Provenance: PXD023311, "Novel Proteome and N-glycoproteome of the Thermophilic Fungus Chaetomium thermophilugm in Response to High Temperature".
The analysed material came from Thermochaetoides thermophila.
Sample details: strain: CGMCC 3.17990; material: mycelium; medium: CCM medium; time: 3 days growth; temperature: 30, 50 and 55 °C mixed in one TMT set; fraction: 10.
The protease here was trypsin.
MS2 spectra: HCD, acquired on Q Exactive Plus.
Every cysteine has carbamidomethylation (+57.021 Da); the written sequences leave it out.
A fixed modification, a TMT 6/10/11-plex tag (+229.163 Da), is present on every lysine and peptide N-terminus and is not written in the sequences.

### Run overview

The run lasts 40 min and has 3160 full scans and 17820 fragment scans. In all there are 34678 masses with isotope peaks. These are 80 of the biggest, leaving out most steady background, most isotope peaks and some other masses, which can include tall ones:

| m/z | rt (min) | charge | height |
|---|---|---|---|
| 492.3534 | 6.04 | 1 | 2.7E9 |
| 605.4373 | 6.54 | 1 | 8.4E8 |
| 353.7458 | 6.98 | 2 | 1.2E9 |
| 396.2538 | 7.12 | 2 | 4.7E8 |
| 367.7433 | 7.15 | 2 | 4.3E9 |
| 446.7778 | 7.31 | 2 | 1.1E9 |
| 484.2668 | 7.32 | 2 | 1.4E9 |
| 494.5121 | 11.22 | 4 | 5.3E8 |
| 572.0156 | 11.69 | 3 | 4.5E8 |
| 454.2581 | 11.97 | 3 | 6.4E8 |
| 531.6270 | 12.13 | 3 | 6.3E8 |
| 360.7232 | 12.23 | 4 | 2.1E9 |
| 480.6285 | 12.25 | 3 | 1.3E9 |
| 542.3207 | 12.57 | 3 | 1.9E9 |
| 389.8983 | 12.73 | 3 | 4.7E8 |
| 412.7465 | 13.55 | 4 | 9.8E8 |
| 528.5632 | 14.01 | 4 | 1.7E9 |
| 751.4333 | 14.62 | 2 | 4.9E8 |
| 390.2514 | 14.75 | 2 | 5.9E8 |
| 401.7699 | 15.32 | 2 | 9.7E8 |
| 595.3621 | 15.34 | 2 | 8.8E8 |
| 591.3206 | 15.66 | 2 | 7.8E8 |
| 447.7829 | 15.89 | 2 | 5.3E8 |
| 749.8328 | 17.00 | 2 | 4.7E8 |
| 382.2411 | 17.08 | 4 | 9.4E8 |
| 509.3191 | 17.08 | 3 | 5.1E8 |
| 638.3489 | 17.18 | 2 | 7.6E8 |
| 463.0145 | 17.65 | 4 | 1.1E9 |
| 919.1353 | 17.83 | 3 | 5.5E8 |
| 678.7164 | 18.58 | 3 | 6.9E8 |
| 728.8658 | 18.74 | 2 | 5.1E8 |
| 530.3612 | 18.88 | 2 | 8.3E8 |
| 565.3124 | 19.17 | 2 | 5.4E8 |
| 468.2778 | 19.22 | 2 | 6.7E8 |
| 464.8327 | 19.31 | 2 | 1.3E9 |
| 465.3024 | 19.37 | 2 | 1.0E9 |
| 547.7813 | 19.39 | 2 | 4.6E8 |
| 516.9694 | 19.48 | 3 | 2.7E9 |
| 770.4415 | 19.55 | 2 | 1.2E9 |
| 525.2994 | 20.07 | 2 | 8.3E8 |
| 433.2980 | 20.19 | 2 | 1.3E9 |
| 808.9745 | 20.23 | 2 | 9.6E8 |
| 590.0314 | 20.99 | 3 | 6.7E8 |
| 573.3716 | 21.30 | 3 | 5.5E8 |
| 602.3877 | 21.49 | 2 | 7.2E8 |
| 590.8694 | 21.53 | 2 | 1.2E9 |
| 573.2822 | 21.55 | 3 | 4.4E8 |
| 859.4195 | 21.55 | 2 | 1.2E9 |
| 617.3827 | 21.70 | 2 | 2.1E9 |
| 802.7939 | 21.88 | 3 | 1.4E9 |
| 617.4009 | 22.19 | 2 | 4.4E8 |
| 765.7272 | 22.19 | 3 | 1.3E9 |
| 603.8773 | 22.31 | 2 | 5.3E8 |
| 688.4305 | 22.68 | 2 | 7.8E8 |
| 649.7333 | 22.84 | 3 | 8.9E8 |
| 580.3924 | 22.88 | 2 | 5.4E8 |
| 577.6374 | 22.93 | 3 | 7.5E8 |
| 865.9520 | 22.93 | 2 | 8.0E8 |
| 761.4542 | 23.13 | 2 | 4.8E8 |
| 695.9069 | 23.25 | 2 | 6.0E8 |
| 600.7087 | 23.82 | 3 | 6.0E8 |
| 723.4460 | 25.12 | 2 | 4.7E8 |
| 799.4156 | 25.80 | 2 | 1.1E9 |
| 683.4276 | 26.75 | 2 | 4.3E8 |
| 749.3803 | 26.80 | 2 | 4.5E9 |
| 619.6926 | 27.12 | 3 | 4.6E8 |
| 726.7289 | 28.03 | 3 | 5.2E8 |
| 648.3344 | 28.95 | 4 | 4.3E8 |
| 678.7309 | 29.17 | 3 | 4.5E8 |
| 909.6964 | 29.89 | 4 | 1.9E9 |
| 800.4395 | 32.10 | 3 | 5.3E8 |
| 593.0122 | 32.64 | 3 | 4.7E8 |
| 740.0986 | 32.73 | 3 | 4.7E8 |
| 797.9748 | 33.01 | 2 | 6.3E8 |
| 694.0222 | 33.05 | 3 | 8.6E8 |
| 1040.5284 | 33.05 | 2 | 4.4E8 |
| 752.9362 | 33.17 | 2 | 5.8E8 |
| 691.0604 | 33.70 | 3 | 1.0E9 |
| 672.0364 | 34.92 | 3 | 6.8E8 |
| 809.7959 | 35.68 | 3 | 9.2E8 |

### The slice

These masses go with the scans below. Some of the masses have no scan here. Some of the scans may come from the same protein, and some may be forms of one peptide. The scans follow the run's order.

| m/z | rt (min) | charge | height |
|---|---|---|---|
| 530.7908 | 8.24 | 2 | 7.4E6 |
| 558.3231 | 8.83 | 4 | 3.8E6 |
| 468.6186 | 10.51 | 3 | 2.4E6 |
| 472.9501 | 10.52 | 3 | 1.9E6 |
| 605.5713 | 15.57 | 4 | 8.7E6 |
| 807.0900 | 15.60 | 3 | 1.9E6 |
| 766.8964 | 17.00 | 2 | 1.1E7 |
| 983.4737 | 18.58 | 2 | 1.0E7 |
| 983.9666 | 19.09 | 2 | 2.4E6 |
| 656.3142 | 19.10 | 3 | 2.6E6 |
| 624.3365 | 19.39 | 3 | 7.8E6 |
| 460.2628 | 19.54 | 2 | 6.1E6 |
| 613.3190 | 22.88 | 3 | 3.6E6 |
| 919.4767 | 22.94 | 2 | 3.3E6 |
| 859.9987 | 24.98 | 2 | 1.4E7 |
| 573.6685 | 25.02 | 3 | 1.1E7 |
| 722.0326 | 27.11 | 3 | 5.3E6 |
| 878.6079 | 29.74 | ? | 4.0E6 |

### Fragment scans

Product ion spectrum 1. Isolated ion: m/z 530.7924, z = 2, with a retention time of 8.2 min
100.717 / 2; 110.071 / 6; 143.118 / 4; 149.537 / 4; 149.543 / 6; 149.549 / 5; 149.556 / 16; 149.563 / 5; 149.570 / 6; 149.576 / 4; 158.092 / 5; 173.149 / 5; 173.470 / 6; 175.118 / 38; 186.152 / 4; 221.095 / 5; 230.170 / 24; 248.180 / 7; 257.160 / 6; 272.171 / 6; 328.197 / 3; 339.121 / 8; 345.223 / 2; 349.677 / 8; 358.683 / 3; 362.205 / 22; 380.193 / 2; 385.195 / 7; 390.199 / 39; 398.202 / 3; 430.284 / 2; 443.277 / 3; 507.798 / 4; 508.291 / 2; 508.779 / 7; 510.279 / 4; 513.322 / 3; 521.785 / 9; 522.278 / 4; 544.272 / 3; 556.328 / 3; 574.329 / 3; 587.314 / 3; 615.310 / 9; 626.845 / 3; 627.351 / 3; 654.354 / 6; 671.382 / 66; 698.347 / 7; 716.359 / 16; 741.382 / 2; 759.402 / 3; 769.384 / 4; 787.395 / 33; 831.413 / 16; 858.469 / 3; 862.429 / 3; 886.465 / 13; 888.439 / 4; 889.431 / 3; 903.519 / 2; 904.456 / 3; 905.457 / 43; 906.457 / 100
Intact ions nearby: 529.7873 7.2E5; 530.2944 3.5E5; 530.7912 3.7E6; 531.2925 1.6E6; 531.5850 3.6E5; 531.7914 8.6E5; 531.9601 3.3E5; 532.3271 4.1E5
Assignment: CPGATAVR (confident)
Ion assignments: y1 (175.118), y3 (345.223), y6 (574.329), y7 (671.382), b1 (390.199), b3 (544.272), b4 (615.310), b5 (716.359), b6 (787.395), b7 (886.465), y1-NH3 (158.092), y2-NH3 (257.160), y3-NH3 (328.197), y7-NH3 (654.354), b5-H2O (698.347), b6-H2O (769.384), a1 (362.205), a4 (587.314), a6 (759.402), a7 (858.469), prec-H2O++ (521.785), prec-NH3++ (522.278), int PGATA (398.202), cleaved tag (230.170)

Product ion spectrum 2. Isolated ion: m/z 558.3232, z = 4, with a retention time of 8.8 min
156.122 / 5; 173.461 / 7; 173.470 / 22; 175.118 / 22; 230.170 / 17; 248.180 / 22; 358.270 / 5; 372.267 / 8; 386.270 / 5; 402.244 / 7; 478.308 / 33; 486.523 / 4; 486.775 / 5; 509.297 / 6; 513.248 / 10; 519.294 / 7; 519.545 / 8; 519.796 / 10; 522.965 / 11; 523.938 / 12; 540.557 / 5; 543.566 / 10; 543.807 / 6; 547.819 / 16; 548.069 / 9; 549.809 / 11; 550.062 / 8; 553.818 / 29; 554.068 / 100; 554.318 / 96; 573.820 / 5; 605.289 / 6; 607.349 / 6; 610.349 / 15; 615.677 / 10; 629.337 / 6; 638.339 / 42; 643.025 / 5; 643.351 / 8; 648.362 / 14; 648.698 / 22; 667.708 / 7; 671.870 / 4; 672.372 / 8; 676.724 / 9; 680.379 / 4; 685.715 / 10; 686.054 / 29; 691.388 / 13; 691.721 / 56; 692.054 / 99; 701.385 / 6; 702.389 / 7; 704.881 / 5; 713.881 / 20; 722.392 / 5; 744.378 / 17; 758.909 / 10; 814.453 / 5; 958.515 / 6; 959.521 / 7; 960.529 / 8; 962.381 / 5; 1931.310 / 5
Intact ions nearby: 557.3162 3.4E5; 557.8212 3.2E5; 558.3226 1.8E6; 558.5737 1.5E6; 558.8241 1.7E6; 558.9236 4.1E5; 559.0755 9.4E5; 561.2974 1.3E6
Assignment: RKPDEEEKENLR (confident)
Ion assignments: y1 (175.118), y3 (402.244), y6++ (509.297), y7++ (573.820), y8++ (638.339), y10++ (744.378), y11+++ (615.677), b1 (386.270), b2++ (372.267), b4++ (478.308), b6++ (607.349), b7++ (671.870), b9+++ (610.349), b10+++ (648.362), b11+++ (686.054), y8-H2O++ (629.337), prec-H2O++++ (553.818), prec-NH3++++ (554.068), cleaved tag (230.170), prec-NH3++++ iso1 (554.318), b10+++ iso1 (648.698)

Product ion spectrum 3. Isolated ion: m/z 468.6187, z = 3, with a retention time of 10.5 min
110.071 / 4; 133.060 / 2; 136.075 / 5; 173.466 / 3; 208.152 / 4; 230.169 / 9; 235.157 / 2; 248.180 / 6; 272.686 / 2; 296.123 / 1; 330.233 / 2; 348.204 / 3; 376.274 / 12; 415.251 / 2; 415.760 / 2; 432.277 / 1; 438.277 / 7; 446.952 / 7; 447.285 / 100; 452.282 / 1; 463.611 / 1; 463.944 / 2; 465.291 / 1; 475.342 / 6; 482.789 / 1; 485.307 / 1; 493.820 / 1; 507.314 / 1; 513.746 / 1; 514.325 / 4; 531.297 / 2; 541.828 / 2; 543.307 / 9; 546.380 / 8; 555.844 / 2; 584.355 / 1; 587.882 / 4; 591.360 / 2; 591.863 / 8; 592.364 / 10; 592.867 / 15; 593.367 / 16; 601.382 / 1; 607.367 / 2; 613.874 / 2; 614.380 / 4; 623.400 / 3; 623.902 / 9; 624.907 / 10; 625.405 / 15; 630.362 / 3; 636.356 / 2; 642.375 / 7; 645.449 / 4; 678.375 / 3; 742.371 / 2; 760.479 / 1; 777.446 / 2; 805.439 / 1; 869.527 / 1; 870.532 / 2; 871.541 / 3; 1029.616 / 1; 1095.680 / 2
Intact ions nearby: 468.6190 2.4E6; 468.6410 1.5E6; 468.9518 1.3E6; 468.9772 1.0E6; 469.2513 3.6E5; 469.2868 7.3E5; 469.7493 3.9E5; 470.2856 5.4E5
Assignment: M(+15.99)RPEVAVK (fairly confident)
Ion assignments: y1 (376.274), y2 (475.342), y3 (546.380), y4 (645.449), y6 (871.541), y7++ (514.325), b3 (630.362), b4-NH3 (742.371), prec-CH4SO+++ (447.285), cleaved tag (230.169)

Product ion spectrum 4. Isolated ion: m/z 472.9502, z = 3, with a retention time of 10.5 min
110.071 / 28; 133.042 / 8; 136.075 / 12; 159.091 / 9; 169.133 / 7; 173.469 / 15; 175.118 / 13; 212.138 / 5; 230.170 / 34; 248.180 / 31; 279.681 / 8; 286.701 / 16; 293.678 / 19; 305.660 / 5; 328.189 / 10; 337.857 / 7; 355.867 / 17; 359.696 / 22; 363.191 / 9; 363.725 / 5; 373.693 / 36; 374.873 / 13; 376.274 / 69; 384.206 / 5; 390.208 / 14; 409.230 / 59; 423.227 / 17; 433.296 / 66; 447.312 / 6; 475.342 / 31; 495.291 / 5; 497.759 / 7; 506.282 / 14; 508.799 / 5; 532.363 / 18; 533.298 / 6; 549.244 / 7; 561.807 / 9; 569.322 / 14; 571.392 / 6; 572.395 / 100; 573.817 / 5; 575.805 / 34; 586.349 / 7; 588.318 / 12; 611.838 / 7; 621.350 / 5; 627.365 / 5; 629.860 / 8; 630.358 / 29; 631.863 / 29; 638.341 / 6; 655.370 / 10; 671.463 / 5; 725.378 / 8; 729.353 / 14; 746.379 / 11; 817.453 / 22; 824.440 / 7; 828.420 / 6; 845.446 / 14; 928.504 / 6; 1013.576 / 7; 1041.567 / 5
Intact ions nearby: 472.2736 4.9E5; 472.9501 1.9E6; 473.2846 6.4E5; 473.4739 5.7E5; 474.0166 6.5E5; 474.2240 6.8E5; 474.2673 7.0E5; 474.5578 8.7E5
Assignment: RAECVPVK (confident)
Ion assignments: y1 (376.274), y2 (475.342), y3 (572.395), y3++ (286.701), y4 (671.463), b3 (586.349), b3++ (293.678), b4 (746.379), b4++ (373.693), b5 (845.446), b5++ (423.227), b7 (1041.567), b3-NH3 (569.322), b4-NH3 (729.353), b5-NH3 (828.420), a5 (817.453), a7 (1013.576), imm(C(cam)) (133.042), cleaved tag (230.170)

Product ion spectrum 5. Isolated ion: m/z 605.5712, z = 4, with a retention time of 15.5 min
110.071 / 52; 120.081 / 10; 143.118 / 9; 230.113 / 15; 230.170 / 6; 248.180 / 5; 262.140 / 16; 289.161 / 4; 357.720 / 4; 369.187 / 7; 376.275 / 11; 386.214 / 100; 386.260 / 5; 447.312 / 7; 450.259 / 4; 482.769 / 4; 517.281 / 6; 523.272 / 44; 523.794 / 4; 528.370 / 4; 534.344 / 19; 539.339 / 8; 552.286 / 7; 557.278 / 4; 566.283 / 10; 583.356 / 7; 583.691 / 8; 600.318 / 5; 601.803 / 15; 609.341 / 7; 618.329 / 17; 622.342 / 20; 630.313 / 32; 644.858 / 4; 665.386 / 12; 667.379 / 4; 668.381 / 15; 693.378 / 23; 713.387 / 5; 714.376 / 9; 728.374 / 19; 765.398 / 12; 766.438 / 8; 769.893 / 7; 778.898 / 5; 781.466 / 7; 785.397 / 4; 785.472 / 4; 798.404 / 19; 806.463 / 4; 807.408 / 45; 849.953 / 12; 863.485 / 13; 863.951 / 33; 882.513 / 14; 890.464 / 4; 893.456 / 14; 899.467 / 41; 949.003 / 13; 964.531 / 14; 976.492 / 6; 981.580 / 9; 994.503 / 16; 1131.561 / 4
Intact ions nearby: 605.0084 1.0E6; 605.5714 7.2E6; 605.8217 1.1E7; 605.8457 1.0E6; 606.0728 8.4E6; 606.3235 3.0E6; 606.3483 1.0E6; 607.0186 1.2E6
Assignment: ESATFQTHAGPVTGLAVHPGGR (confident)
Ion assignments: y3 (289.161), y4 (386.214), y5 (523.272), y5++ (262.140), y6 (622.342), y7 (693.378), y8 (806.463), y9 (863.485), y10 (964.531), y10++ (482.769), y13++ (609.341), y14++ (644.858), y15++ (713.387), b3 (517.281), b4 (618.329), b5 (765.398), b6 (893.456), b7 (994.503), b8 (1131.561), b8++ (566.283), b9++ (601.803), b10++ (630.313), b12++ (728.374), b13++ (778.898), b14++ (807.408), b15++ (863.951), b16++ (899.467), b17++ (949.003), y4-NH3 (369.187), y11-NH3++ (523.794), b4-H2O (600.318), b7-H2O (976.492), b8-H2O++ (557.278), b13-H2O++ (769.893), b14-H2O++ (798.404), b16-H2O++ (890.464), int QT (230.113), imm(H) (110.071), imm(F) (120.081), cleaved tag (230.170)

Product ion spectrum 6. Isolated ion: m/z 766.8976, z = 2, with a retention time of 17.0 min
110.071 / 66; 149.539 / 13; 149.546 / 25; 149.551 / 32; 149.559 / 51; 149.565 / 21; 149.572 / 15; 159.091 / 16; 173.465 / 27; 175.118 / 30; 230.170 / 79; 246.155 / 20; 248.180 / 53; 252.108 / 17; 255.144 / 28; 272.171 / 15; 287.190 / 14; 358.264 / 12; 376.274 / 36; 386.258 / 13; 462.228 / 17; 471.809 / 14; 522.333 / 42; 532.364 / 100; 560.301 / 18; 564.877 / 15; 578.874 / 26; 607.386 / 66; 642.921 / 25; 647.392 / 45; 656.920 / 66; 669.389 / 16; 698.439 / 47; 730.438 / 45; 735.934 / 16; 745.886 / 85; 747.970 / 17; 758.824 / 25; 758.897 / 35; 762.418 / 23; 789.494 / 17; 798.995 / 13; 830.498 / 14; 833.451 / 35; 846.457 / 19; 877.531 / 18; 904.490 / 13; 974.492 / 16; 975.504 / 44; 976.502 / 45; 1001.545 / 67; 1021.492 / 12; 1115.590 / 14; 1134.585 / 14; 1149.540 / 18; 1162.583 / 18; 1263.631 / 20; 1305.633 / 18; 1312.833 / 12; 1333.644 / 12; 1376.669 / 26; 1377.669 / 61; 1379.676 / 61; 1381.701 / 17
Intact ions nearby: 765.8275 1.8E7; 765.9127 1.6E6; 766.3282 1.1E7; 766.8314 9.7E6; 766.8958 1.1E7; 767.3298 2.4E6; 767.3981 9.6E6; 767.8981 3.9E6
Assignment: GVQTTEEWTPR (fairly confident)
Ion assignments: y1 (175.118), y2 (272.171), b1 (287.190), b2 (386.258), b7 (974.492), y2-NH3 (255.144), a2 (358.264), imm(W) (159.091), cleaved tag (230.170)

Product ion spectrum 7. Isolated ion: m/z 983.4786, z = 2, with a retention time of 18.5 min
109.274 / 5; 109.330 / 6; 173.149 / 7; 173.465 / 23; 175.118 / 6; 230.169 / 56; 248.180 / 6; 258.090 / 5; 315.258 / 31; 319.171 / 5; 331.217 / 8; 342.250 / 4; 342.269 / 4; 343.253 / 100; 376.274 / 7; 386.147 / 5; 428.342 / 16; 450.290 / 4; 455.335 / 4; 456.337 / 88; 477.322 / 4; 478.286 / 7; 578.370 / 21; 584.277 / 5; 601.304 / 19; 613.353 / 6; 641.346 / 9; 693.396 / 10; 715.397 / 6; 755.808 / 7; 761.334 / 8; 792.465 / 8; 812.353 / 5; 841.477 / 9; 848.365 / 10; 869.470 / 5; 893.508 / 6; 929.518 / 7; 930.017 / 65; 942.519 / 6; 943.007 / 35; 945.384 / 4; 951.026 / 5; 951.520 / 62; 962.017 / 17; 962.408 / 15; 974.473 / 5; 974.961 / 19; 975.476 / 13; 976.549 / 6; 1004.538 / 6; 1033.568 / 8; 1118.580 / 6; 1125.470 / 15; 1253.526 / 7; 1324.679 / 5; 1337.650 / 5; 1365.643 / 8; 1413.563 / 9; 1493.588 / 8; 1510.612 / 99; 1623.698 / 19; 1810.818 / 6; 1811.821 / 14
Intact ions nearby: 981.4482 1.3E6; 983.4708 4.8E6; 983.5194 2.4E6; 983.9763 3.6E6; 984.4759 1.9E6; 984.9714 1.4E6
Assignment: LLPCQYNSCPANSGR (confident)
Ion assignments: y1 (175.118), y3 (319.171), y6 (601.304), y7 (761.334), y8 (848.365), y9 (962.408), y10 (1125.470), y11 (1253.526), y12 (1413.563), y13 (1510.612), y13++ (755.808), y14 (1623.698), y14++ (812.353), b1 (343.253), b2 (456.337), b5 (841.477), b6 (1004.538), b7 (1118.580), b9 (1365.643), y6-NH3 (584.277), y9-NH3 (945.384), y13-NH3 (1493.588), a1 (315.258), a2 (428.342), a6 (976.549), a9 (1337.650), prec-H2O++ (974.473), prec-NH3++ (974.961), int PC (258.090), int PCQ (386.147), cleaved tag (230.169)

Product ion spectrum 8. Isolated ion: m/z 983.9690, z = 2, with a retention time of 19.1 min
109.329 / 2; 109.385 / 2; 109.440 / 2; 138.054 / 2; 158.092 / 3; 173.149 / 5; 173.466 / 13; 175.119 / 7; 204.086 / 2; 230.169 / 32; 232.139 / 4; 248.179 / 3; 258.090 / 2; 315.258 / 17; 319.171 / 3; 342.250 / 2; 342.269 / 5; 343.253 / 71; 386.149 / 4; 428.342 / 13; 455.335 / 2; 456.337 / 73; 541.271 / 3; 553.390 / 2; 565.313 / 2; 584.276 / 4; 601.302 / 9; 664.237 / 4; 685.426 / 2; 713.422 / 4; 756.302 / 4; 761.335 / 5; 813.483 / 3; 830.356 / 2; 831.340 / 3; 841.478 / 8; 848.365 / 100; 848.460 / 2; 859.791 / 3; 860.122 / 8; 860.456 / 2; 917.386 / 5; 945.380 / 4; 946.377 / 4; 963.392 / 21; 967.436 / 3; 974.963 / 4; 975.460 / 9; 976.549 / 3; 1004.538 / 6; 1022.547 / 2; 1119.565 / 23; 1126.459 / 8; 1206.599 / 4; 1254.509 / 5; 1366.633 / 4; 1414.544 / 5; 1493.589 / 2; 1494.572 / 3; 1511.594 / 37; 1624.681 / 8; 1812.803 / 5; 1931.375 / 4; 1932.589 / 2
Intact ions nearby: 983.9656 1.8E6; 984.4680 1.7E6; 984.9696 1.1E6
Against scan 7, this peptide measures about 0.98 Da heavier. Recurring here: that scan's b2, b5, b6, y1, y3, y6, y7 and y8. Shifted by that mass: scan 7's b7 to 1119.565, b9 to 1366.633, y9 to 963.392, y10 to 1126.459, y11 to 1254.509.
Assignment: LLPCQYN(+0.98)SCPANSGR (confident)
Ion assignments: y1 (175.119), y2 (232.139), y3 (319.171), y6 (601.302), y7 (761.335), y8 (848.365), y9 (963.392), y10 (1126.459), y11 (1254.509), y12 (1414.544), y13 (1511.594), y13++ (756.302), y14 (1624.681), b1 (343.253), b2 (456.337), b3 (553.390), b4 (713.422), b5 (841.478), b6 (1004.538), b7 (1119.565), b8 (1206.599), b9 (1366.633), y1-NH3 (158.092), y6-NH3 (584.276), y8-H2O (830.356), y8-NH3 (831.340), y9-H2O (945.380), y13-H2O (1493.589), y13-NH3 (1494.572), a1 (315.258), a2 (428.342), a4 (685.426), a5 (813.483), a6 (976.549), prec-H2O++ (974.963), prec-NH3++ (975.460), int PC (258.090), int PCQ (386.149), int PCQYN(+0.98) (664.237), cleaved tag (230.169), y9-H2O iso1 (946.377)

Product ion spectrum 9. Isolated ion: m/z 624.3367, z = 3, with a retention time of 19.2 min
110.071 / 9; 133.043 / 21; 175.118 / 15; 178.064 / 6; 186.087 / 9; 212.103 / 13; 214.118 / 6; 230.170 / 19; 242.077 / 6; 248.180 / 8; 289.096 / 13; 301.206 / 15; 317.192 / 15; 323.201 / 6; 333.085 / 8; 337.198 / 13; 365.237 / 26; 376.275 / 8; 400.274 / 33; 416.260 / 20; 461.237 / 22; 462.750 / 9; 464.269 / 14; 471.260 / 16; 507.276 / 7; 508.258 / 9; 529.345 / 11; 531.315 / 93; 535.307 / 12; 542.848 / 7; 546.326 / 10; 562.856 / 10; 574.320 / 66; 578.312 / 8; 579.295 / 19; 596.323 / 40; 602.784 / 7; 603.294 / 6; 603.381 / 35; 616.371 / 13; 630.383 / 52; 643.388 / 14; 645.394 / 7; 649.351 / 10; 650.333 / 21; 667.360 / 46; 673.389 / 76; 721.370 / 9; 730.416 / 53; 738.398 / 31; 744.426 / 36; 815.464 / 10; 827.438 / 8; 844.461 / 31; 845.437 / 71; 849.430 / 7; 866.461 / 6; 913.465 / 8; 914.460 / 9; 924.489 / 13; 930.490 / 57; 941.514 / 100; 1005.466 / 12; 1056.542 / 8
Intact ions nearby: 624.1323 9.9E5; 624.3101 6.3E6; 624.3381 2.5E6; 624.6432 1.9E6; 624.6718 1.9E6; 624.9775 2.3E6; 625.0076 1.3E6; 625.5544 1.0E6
Assignment: AVMVNADPNSNLVAAR (confident)
Ion assignments: y1 (175.118), y3 (317.192), y4 (416.260), y5 (529.345), y6 (643.388), y7 (730.416), y8 (844.461), y9 (941.514), y9++ (471.260), y10 (1056.542), b1 (301.206), b2 (400.274), b3 (531.315), b4 (630.383), b5 (744.426), b6 (815.464), b7 (930.490), y8-NH3 (827.438), y9-NH3 (924.489), y9-NH3++ (462.750), b7-NH3 (913.465), int NA (186.087), int PN (212.103), int VN (214.118), cleaved tag (230.170), b7-NH3 iso1 (914.460)

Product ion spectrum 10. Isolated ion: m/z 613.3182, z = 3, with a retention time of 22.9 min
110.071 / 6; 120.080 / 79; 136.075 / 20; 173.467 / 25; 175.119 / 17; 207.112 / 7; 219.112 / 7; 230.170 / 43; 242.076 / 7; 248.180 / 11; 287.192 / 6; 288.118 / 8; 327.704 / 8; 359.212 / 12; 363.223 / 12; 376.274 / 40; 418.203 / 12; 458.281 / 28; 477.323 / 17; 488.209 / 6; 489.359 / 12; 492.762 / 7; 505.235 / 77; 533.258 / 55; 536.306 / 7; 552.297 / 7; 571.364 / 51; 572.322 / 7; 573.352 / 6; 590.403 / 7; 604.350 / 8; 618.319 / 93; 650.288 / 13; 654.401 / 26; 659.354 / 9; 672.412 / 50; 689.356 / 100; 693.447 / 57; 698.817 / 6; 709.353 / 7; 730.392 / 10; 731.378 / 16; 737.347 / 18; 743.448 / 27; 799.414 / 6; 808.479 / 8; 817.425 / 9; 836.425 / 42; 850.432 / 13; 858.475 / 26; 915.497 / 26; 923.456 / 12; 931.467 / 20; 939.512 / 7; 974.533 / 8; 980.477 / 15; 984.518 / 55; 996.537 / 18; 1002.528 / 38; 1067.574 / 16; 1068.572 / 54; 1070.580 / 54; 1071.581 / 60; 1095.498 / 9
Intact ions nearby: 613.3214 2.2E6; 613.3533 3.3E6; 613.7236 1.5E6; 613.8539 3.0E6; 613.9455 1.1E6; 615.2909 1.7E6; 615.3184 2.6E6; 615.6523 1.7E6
Assignment: EVLTADGSFAISNER (confident)
Ion assignments: y1 (175.119), y3 (418.203), y4 (505.235), y5 (618.319), y6 (689.356), y7 (836.425), y8 (923.456), y9 (980.477), y10 (1095.498), b1 (359.212), b2 (458.281), b3 (571.364), b4 (672.412), b5 (743.448), b6 (858.475), b7 (915.497), b8 (1002.528), y4-NH3 (488.209), b4-H2O (654.401), b8-H2O (984.518), a8 (974.533), int FA (219.112), int TAD (288.118), imm(F) (120.080), cleaved tag (230.170)

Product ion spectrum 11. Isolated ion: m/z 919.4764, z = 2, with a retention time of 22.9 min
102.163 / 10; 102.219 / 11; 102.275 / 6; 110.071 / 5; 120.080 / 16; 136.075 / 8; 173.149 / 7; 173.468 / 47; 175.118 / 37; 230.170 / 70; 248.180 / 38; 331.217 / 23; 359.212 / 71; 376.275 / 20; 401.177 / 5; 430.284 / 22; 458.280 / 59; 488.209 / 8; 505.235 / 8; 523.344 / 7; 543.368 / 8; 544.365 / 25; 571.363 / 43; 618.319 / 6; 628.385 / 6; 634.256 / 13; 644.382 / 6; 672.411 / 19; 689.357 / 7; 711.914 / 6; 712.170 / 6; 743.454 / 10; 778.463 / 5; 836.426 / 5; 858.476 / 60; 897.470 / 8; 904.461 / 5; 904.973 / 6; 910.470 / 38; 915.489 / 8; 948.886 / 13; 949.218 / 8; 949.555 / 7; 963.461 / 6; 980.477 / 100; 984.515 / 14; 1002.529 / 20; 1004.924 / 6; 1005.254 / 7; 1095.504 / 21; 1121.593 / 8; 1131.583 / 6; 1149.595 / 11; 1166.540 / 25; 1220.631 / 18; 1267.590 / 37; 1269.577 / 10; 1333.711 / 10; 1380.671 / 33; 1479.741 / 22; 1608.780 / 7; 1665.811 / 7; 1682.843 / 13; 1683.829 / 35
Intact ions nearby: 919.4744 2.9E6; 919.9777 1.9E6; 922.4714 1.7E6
The same neutral mass as scan 10, at another charge and at about the same time. The peaks in common include that scan's b8, y1, y4, y5, y6, y7, y9 and y10.
Assignment: EVLTADGSFAISNER (confident)
Ion assignments: y1 (175.118), y4 (505.235), y5 (618.319), y6 (689.357), y7 (836.426), y9 (980.477), y10 (1095.504), y11 (1166.540), y12 (1267.590), y13 (1380.671), y14 (1479.741), b1 (359.212), b2 (458.280), b3 (571.363), b4 (672.411), b5 (743.454), b6 (858.476), b7 (915.489), b8 (1002.529), b9 (1149.595), b10 (1220.631), b11 (1333.711), y3-NH3 (401.177), y4-NH3 (488.209), b8-H2O (984.515), b9-H2O (1131.583), a1 (331.217), a2 (430.284), a3 (543.368), a9 (1121.593), prec-H2O++ (910.470), imm(F) (120.080), cleaved tag (230.170)

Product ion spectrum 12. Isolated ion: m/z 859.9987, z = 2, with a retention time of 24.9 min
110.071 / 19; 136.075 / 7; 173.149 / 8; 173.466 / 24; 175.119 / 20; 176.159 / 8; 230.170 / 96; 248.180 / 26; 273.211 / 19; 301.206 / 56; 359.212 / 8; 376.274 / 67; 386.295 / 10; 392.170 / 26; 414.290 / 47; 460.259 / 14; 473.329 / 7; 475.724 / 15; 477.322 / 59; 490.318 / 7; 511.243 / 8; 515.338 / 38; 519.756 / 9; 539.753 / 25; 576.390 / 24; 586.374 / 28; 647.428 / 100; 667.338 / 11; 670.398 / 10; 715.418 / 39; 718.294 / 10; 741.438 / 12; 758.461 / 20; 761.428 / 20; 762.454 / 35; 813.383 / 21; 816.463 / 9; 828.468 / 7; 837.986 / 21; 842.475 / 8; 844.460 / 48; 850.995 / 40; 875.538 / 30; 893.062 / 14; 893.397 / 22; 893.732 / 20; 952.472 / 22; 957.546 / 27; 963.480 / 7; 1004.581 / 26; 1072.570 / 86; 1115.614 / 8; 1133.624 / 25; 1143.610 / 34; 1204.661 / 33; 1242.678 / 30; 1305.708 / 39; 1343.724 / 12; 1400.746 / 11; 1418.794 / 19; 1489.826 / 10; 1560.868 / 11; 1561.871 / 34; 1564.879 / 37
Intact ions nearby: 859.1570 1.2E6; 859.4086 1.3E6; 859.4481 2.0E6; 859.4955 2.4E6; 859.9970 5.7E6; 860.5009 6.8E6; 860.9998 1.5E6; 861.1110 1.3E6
Assignment: ALTAEELDAVTK (confident)
Ion assignments: y1 (376.274), y2 (477.322), y3 (576.390), y4 (647.428), y5 (762.454), y6 (875.538), y7 (1004.581), y8 (1133.624), y9 (1204.661), y10 (1305.708), y11 (1418.794), b1 (301.206), b2 (414.290), b3 (515.338), b4 (586.374), b5 (715.418), b6 (844.460), b7 (957.546), b8 (1072.570), b9 (1143.610), b10 (1242.678), b11 (1343.724), y8-H2O (1115.614), a1 (273.211), a2 (386.295), a6 (816.463), prec-H2O++ (850.995), cleaved tag (230.170)

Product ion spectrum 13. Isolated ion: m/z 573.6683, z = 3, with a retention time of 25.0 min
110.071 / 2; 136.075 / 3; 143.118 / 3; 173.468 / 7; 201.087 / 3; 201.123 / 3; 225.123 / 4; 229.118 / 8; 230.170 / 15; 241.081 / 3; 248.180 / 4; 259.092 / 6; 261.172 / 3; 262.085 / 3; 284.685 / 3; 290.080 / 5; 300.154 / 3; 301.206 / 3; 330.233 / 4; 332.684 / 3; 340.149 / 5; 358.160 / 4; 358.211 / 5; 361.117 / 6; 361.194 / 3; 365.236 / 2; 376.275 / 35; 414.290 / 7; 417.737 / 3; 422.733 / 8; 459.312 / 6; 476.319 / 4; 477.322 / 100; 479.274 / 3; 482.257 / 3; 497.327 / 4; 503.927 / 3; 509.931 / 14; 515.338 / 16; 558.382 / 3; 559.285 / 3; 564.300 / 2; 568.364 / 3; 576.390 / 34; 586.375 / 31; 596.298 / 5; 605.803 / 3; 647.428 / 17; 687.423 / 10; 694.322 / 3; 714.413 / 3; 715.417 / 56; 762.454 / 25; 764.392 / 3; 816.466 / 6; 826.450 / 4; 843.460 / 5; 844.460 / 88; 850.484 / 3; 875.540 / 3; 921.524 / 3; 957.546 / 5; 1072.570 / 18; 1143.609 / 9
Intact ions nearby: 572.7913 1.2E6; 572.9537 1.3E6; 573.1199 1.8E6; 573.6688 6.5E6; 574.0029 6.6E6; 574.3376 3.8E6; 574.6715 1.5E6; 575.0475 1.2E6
The same neutral mass as scan 12, at another charge and at about the same time. Shared peaks include that scan's b8, b9, y1, y2, y3, y4, y5 and y6.
Assignment: ALTAEELDAVTK (confident)
Ion assignments: y1 (376.275), y2 (477.322), y3 (576.390), y4 (647.428), y5 (762.454), y6 (875.540), b1 (301.206), b2 (414.290), b3 (515.338), b4 (586.375), b5 (715.417), b6 (844.460), b7 (957.546), b8 (1072.570), b9 (1143.609), y2-H2O (459.312), y3-H2O (558.382), b3-H2O (497.327), b4-H2O (568.364), b6-H2O (826.450), a5 (687.423), a6 (816.466), int AE (201.087), int VT (201.123), int LD (229.118), int EE-H2O (241.081), int EE (259.092), int LDA (300.154), int ELD-H2O (340.149), int ELD (358.160), cleaved tag (230.170)

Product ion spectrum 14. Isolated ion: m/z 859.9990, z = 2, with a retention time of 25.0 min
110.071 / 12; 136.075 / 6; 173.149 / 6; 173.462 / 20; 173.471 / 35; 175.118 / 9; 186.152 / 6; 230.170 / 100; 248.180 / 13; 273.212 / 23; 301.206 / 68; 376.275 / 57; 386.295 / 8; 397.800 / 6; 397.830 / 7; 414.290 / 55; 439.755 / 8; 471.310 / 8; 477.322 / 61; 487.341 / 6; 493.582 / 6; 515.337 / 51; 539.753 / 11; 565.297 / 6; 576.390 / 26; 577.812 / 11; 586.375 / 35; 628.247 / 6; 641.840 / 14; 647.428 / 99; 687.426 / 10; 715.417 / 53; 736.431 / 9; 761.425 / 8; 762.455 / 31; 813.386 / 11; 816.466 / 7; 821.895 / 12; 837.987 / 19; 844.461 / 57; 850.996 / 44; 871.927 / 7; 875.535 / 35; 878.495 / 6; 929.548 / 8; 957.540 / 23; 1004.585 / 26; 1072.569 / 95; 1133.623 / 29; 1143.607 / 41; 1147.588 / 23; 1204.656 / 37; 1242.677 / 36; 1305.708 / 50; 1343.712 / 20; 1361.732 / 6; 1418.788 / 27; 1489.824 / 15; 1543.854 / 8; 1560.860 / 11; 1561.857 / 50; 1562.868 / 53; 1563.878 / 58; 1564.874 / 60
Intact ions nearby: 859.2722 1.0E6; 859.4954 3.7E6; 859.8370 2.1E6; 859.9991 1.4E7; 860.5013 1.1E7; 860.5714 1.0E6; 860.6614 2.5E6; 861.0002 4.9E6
Same neutral mass as scan 13, in a different charge state and at about the same time. Recurring here: scan 13's b8, b9, y1, y2, y3, y4, y5 and y6.
Assignment: ALTAEELDAVTK (confident)
Ion assignments: y1 (376.275), y2 (477.322), y3 (576.390), y4 (647.428), y5 (762.455), y6 (875.535), y7 (1004.585), y8 (1133.623), y9 (1204.656), y10 (1305.708), y11 (1418.788), b1 (301.206), b2 (414.290), b3 (515.337), b4 (586.375), b5 (715.417), b6 (844.461), b7 (957.540), b8 (1072.569), b9 (1143.607), b10 (1242.677), b11 (1343.712), a1 (273.212), a2 (386.295), a3 (487.341), a5 (687.426), a6 (816.466), a7 (929.548), prec-H2O++ (850.996), cleaved tag (230.170)

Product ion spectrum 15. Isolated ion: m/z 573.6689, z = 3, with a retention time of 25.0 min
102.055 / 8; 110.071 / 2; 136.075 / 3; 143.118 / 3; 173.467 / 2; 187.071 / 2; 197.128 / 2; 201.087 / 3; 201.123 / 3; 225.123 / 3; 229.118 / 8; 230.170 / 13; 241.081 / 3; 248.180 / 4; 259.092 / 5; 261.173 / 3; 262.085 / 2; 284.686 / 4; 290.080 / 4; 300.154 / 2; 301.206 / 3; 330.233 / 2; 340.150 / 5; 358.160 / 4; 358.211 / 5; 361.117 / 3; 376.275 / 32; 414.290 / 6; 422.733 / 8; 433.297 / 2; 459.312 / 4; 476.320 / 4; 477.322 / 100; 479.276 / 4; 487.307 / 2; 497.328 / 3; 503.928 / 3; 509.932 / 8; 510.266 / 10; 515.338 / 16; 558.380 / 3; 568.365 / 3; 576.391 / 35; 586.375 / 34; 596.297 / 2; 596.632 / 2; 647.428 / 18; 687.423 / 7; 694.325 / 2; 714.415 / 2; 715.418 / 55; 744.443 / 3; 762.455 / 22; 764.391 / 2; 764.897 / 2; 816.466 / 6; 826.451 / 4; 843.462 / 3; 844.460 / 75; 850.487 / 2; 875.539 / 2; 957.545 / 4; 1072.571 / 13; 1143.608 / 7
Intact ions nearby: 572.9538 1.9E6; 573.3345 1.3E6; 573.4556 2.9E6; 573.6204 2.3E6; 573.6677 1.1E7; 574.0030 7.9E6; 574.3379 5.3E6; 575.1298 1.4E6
The same neutral mass as scan 14, in a different charge state and at about the same time. Shared peaks include scan 14's b8, b9, y1, y2, y3, y4, y5 and y6.
Assignment: ALTAEELDAVTK (confident)
Ion assignments: y1 (376.275), y2 (477.322), y3 (576.391), y4 (647.428), y5 (762.455), y6 (875.539), b1 (301.206), b2 (414.290), b3 (515.338), b4 (586.375), b5 (715.418), b6 (844.460), b7 (957.545), b8 (1072.571), b9 (1143.608), y2-H2O (459.312), y3-H2O (558.380), y5-H2O (744.443), b3-H2O (497.328), b4-H2O (568.365), b6-H2O (826.451), a5 (687.423), a6 (816.466), int DA (187.071), int AE (201.087), int VT (201.123), int LD (229.118), int EE-H2O (241.081), int EE (259.092), int LDA (300.154), int ELD-H2O (340.150), int ELD (358.160), imm(E) (102.055), cleaved tag (230.170)

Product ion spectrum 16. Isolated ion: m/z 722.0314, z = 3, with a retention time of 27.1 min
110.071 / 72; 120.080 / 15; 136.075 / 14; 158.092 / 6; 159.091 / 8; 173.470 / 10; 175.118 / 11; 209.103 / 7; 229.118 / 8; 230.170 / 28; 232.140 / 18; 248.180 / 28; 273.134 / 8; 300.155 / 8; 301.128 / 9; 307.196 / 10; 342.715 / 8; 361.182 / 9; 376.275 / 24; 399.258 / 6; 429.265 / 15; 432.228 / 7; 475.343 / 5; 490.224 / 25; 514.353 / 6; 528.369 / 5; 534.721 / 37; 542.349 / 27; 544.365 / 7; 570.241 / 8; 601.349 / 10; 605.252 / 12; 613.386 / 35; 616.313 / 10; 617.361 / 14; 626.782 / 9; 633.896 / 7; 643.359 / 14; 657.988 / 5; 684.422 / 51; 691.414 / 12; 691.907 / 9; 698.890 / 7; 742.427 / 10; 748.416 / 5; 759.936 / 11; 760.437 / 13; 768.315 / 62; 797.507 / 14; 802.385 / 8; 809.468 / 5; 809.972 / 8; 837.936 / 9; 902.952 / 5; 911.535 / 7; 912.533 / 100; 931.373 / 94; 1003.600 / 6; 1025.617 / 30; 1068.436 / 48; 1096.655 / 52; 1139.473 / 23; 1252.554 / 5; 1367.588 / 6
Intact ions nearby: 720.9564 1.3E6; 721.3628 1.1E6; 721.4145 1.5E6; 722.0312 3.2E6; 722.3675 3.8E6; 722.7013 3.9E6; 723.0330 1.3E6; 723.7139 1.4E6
Assignment: AQIAALDLAHYYDEEGR (confident)
Ion assignments: y1 (175.118), y2 (232.140), y3 (361.182), y4 (490.224), y5 (605.252), y6 (768.315), y7 (931.373), y8 (1068.436), y8++ (534.721), y9 (1139.473), y9++ (570.241), y10 (1252.554), y10++ (626.782), y11 (1367.588), b2 (429.265), b3 (542.349), b4 (613.386), b5 (684.422), b6 (797.507), b7 (912.533), b8 (1025.617), b9 (1096.655), b10++ (617.361), b11++ (698.890), b13++ (837.936), y1-NH3 (158.092), a3 (514.353), int AH (209.103), int LD (229.118), int HY-CO (273.134), int ALD (300.155), int HY (301.128), imm(H) (110.071), imm(Y) (136.075), cleaved tag (230.170)

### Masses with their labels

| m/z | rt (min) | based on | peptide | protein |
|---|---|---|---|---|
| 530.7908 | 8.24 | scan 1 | CPGATAVR | DUF2264 domain-containing protein (G0S7H3) |
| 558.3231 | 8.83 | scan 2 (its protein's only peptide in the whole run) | RKPDEEEKENLR | Geranylgeranyl transferase type-2 subunit alpha (G0RXX9) (rests on one peptide) |
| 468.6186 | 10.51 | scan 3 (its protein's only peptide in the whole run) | M(+15.99)RPEVAVK | AP complex subunit beta (G0S4A6) (rests on one peptide) |
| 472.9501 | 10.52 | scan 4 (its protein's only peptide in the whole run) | RAECVPVK | Uncharacterized protein (G0SDE0) (rests on one peptide) |
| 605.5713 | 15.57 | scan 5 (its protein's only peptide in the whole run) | ESATFQTHAGPVTGLAVHPGGR | Pre-mRNA-processing factor 19 (G0SFY0) (rests on one peptide) |
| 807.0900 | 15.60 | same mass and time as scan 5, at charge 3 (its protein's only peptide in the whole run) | ESATFQTHAGPVTGLAVHPGGR | Pre-mRNA-processing factor 19 (G0SFY0) (rests on one peptide) |
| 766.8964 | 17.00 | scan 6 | GVQTTEEWTPR | Putative dynein intermediate chain protein (G0SCF1) |
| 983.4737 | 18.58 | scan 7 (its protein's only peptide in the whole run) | LLPCQYNSCPANSGR | Acid phosphatase-like protein (G0SFT1) (rests on one peptide) |
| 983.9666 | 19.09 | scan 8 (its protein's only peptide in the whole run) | LLPCQYN(+0.98)SCPANSGR | Acid phosphatase-like protein (G0SFT1) (rests on one peptide) |
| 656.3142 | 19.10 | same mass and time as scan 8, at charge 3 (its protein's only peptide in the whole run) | LLPCQYN(+0.98)SCPANSGR | Acid phosphatase-like protein (G0SFT1) (rests on one peptide) |
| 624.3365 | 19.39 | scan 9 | AVMVNADPNSNLVAAR | DUF2264 domain-containing protein (G0S7H3) |
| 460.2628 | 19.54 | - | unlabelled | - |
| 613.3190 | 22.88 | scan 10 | EVLTADGSFAISNER | DUF2264 domain-containing protein (G0S7H3) |
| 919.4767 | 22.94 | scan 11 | EVLTADGSFAISNER | DUF2264 domain-containing protein (G0S7H3) |
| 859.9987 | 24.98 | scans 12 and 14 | ALTAEELDAVTK | Putative dynein intermediate chain protein (G0SCF1) |
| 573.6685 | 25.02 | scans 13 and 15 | ALTAEELDAVTK | Putative dynein intermediate chain protein (G0SCF1) |
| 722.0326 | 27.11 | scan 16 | AQIAALDLAHYYDEEGR | DUF2264 domain-containing protein (G0S7H3) |
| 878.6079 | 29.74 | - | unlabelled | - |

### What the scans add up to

- Scans 1, 9, 10, 11 and 16: 4 peptides of DUF2264 domain-containing protein (CTHT_0028140, G0S7H3, Chaetomium thermophilum). These scans cover residues 61-68, 259-275, 524-538 and 606-621 of its 677 residues.
- Scans 6, 12, 13, 14 and 15: 2 peptides of Putative dynein intermediate chain protein (CTHT_0056990, G0SCF1, Chaetomium thermophilum). These scans cover residues 133-143 and 213-224 of its 707 residues.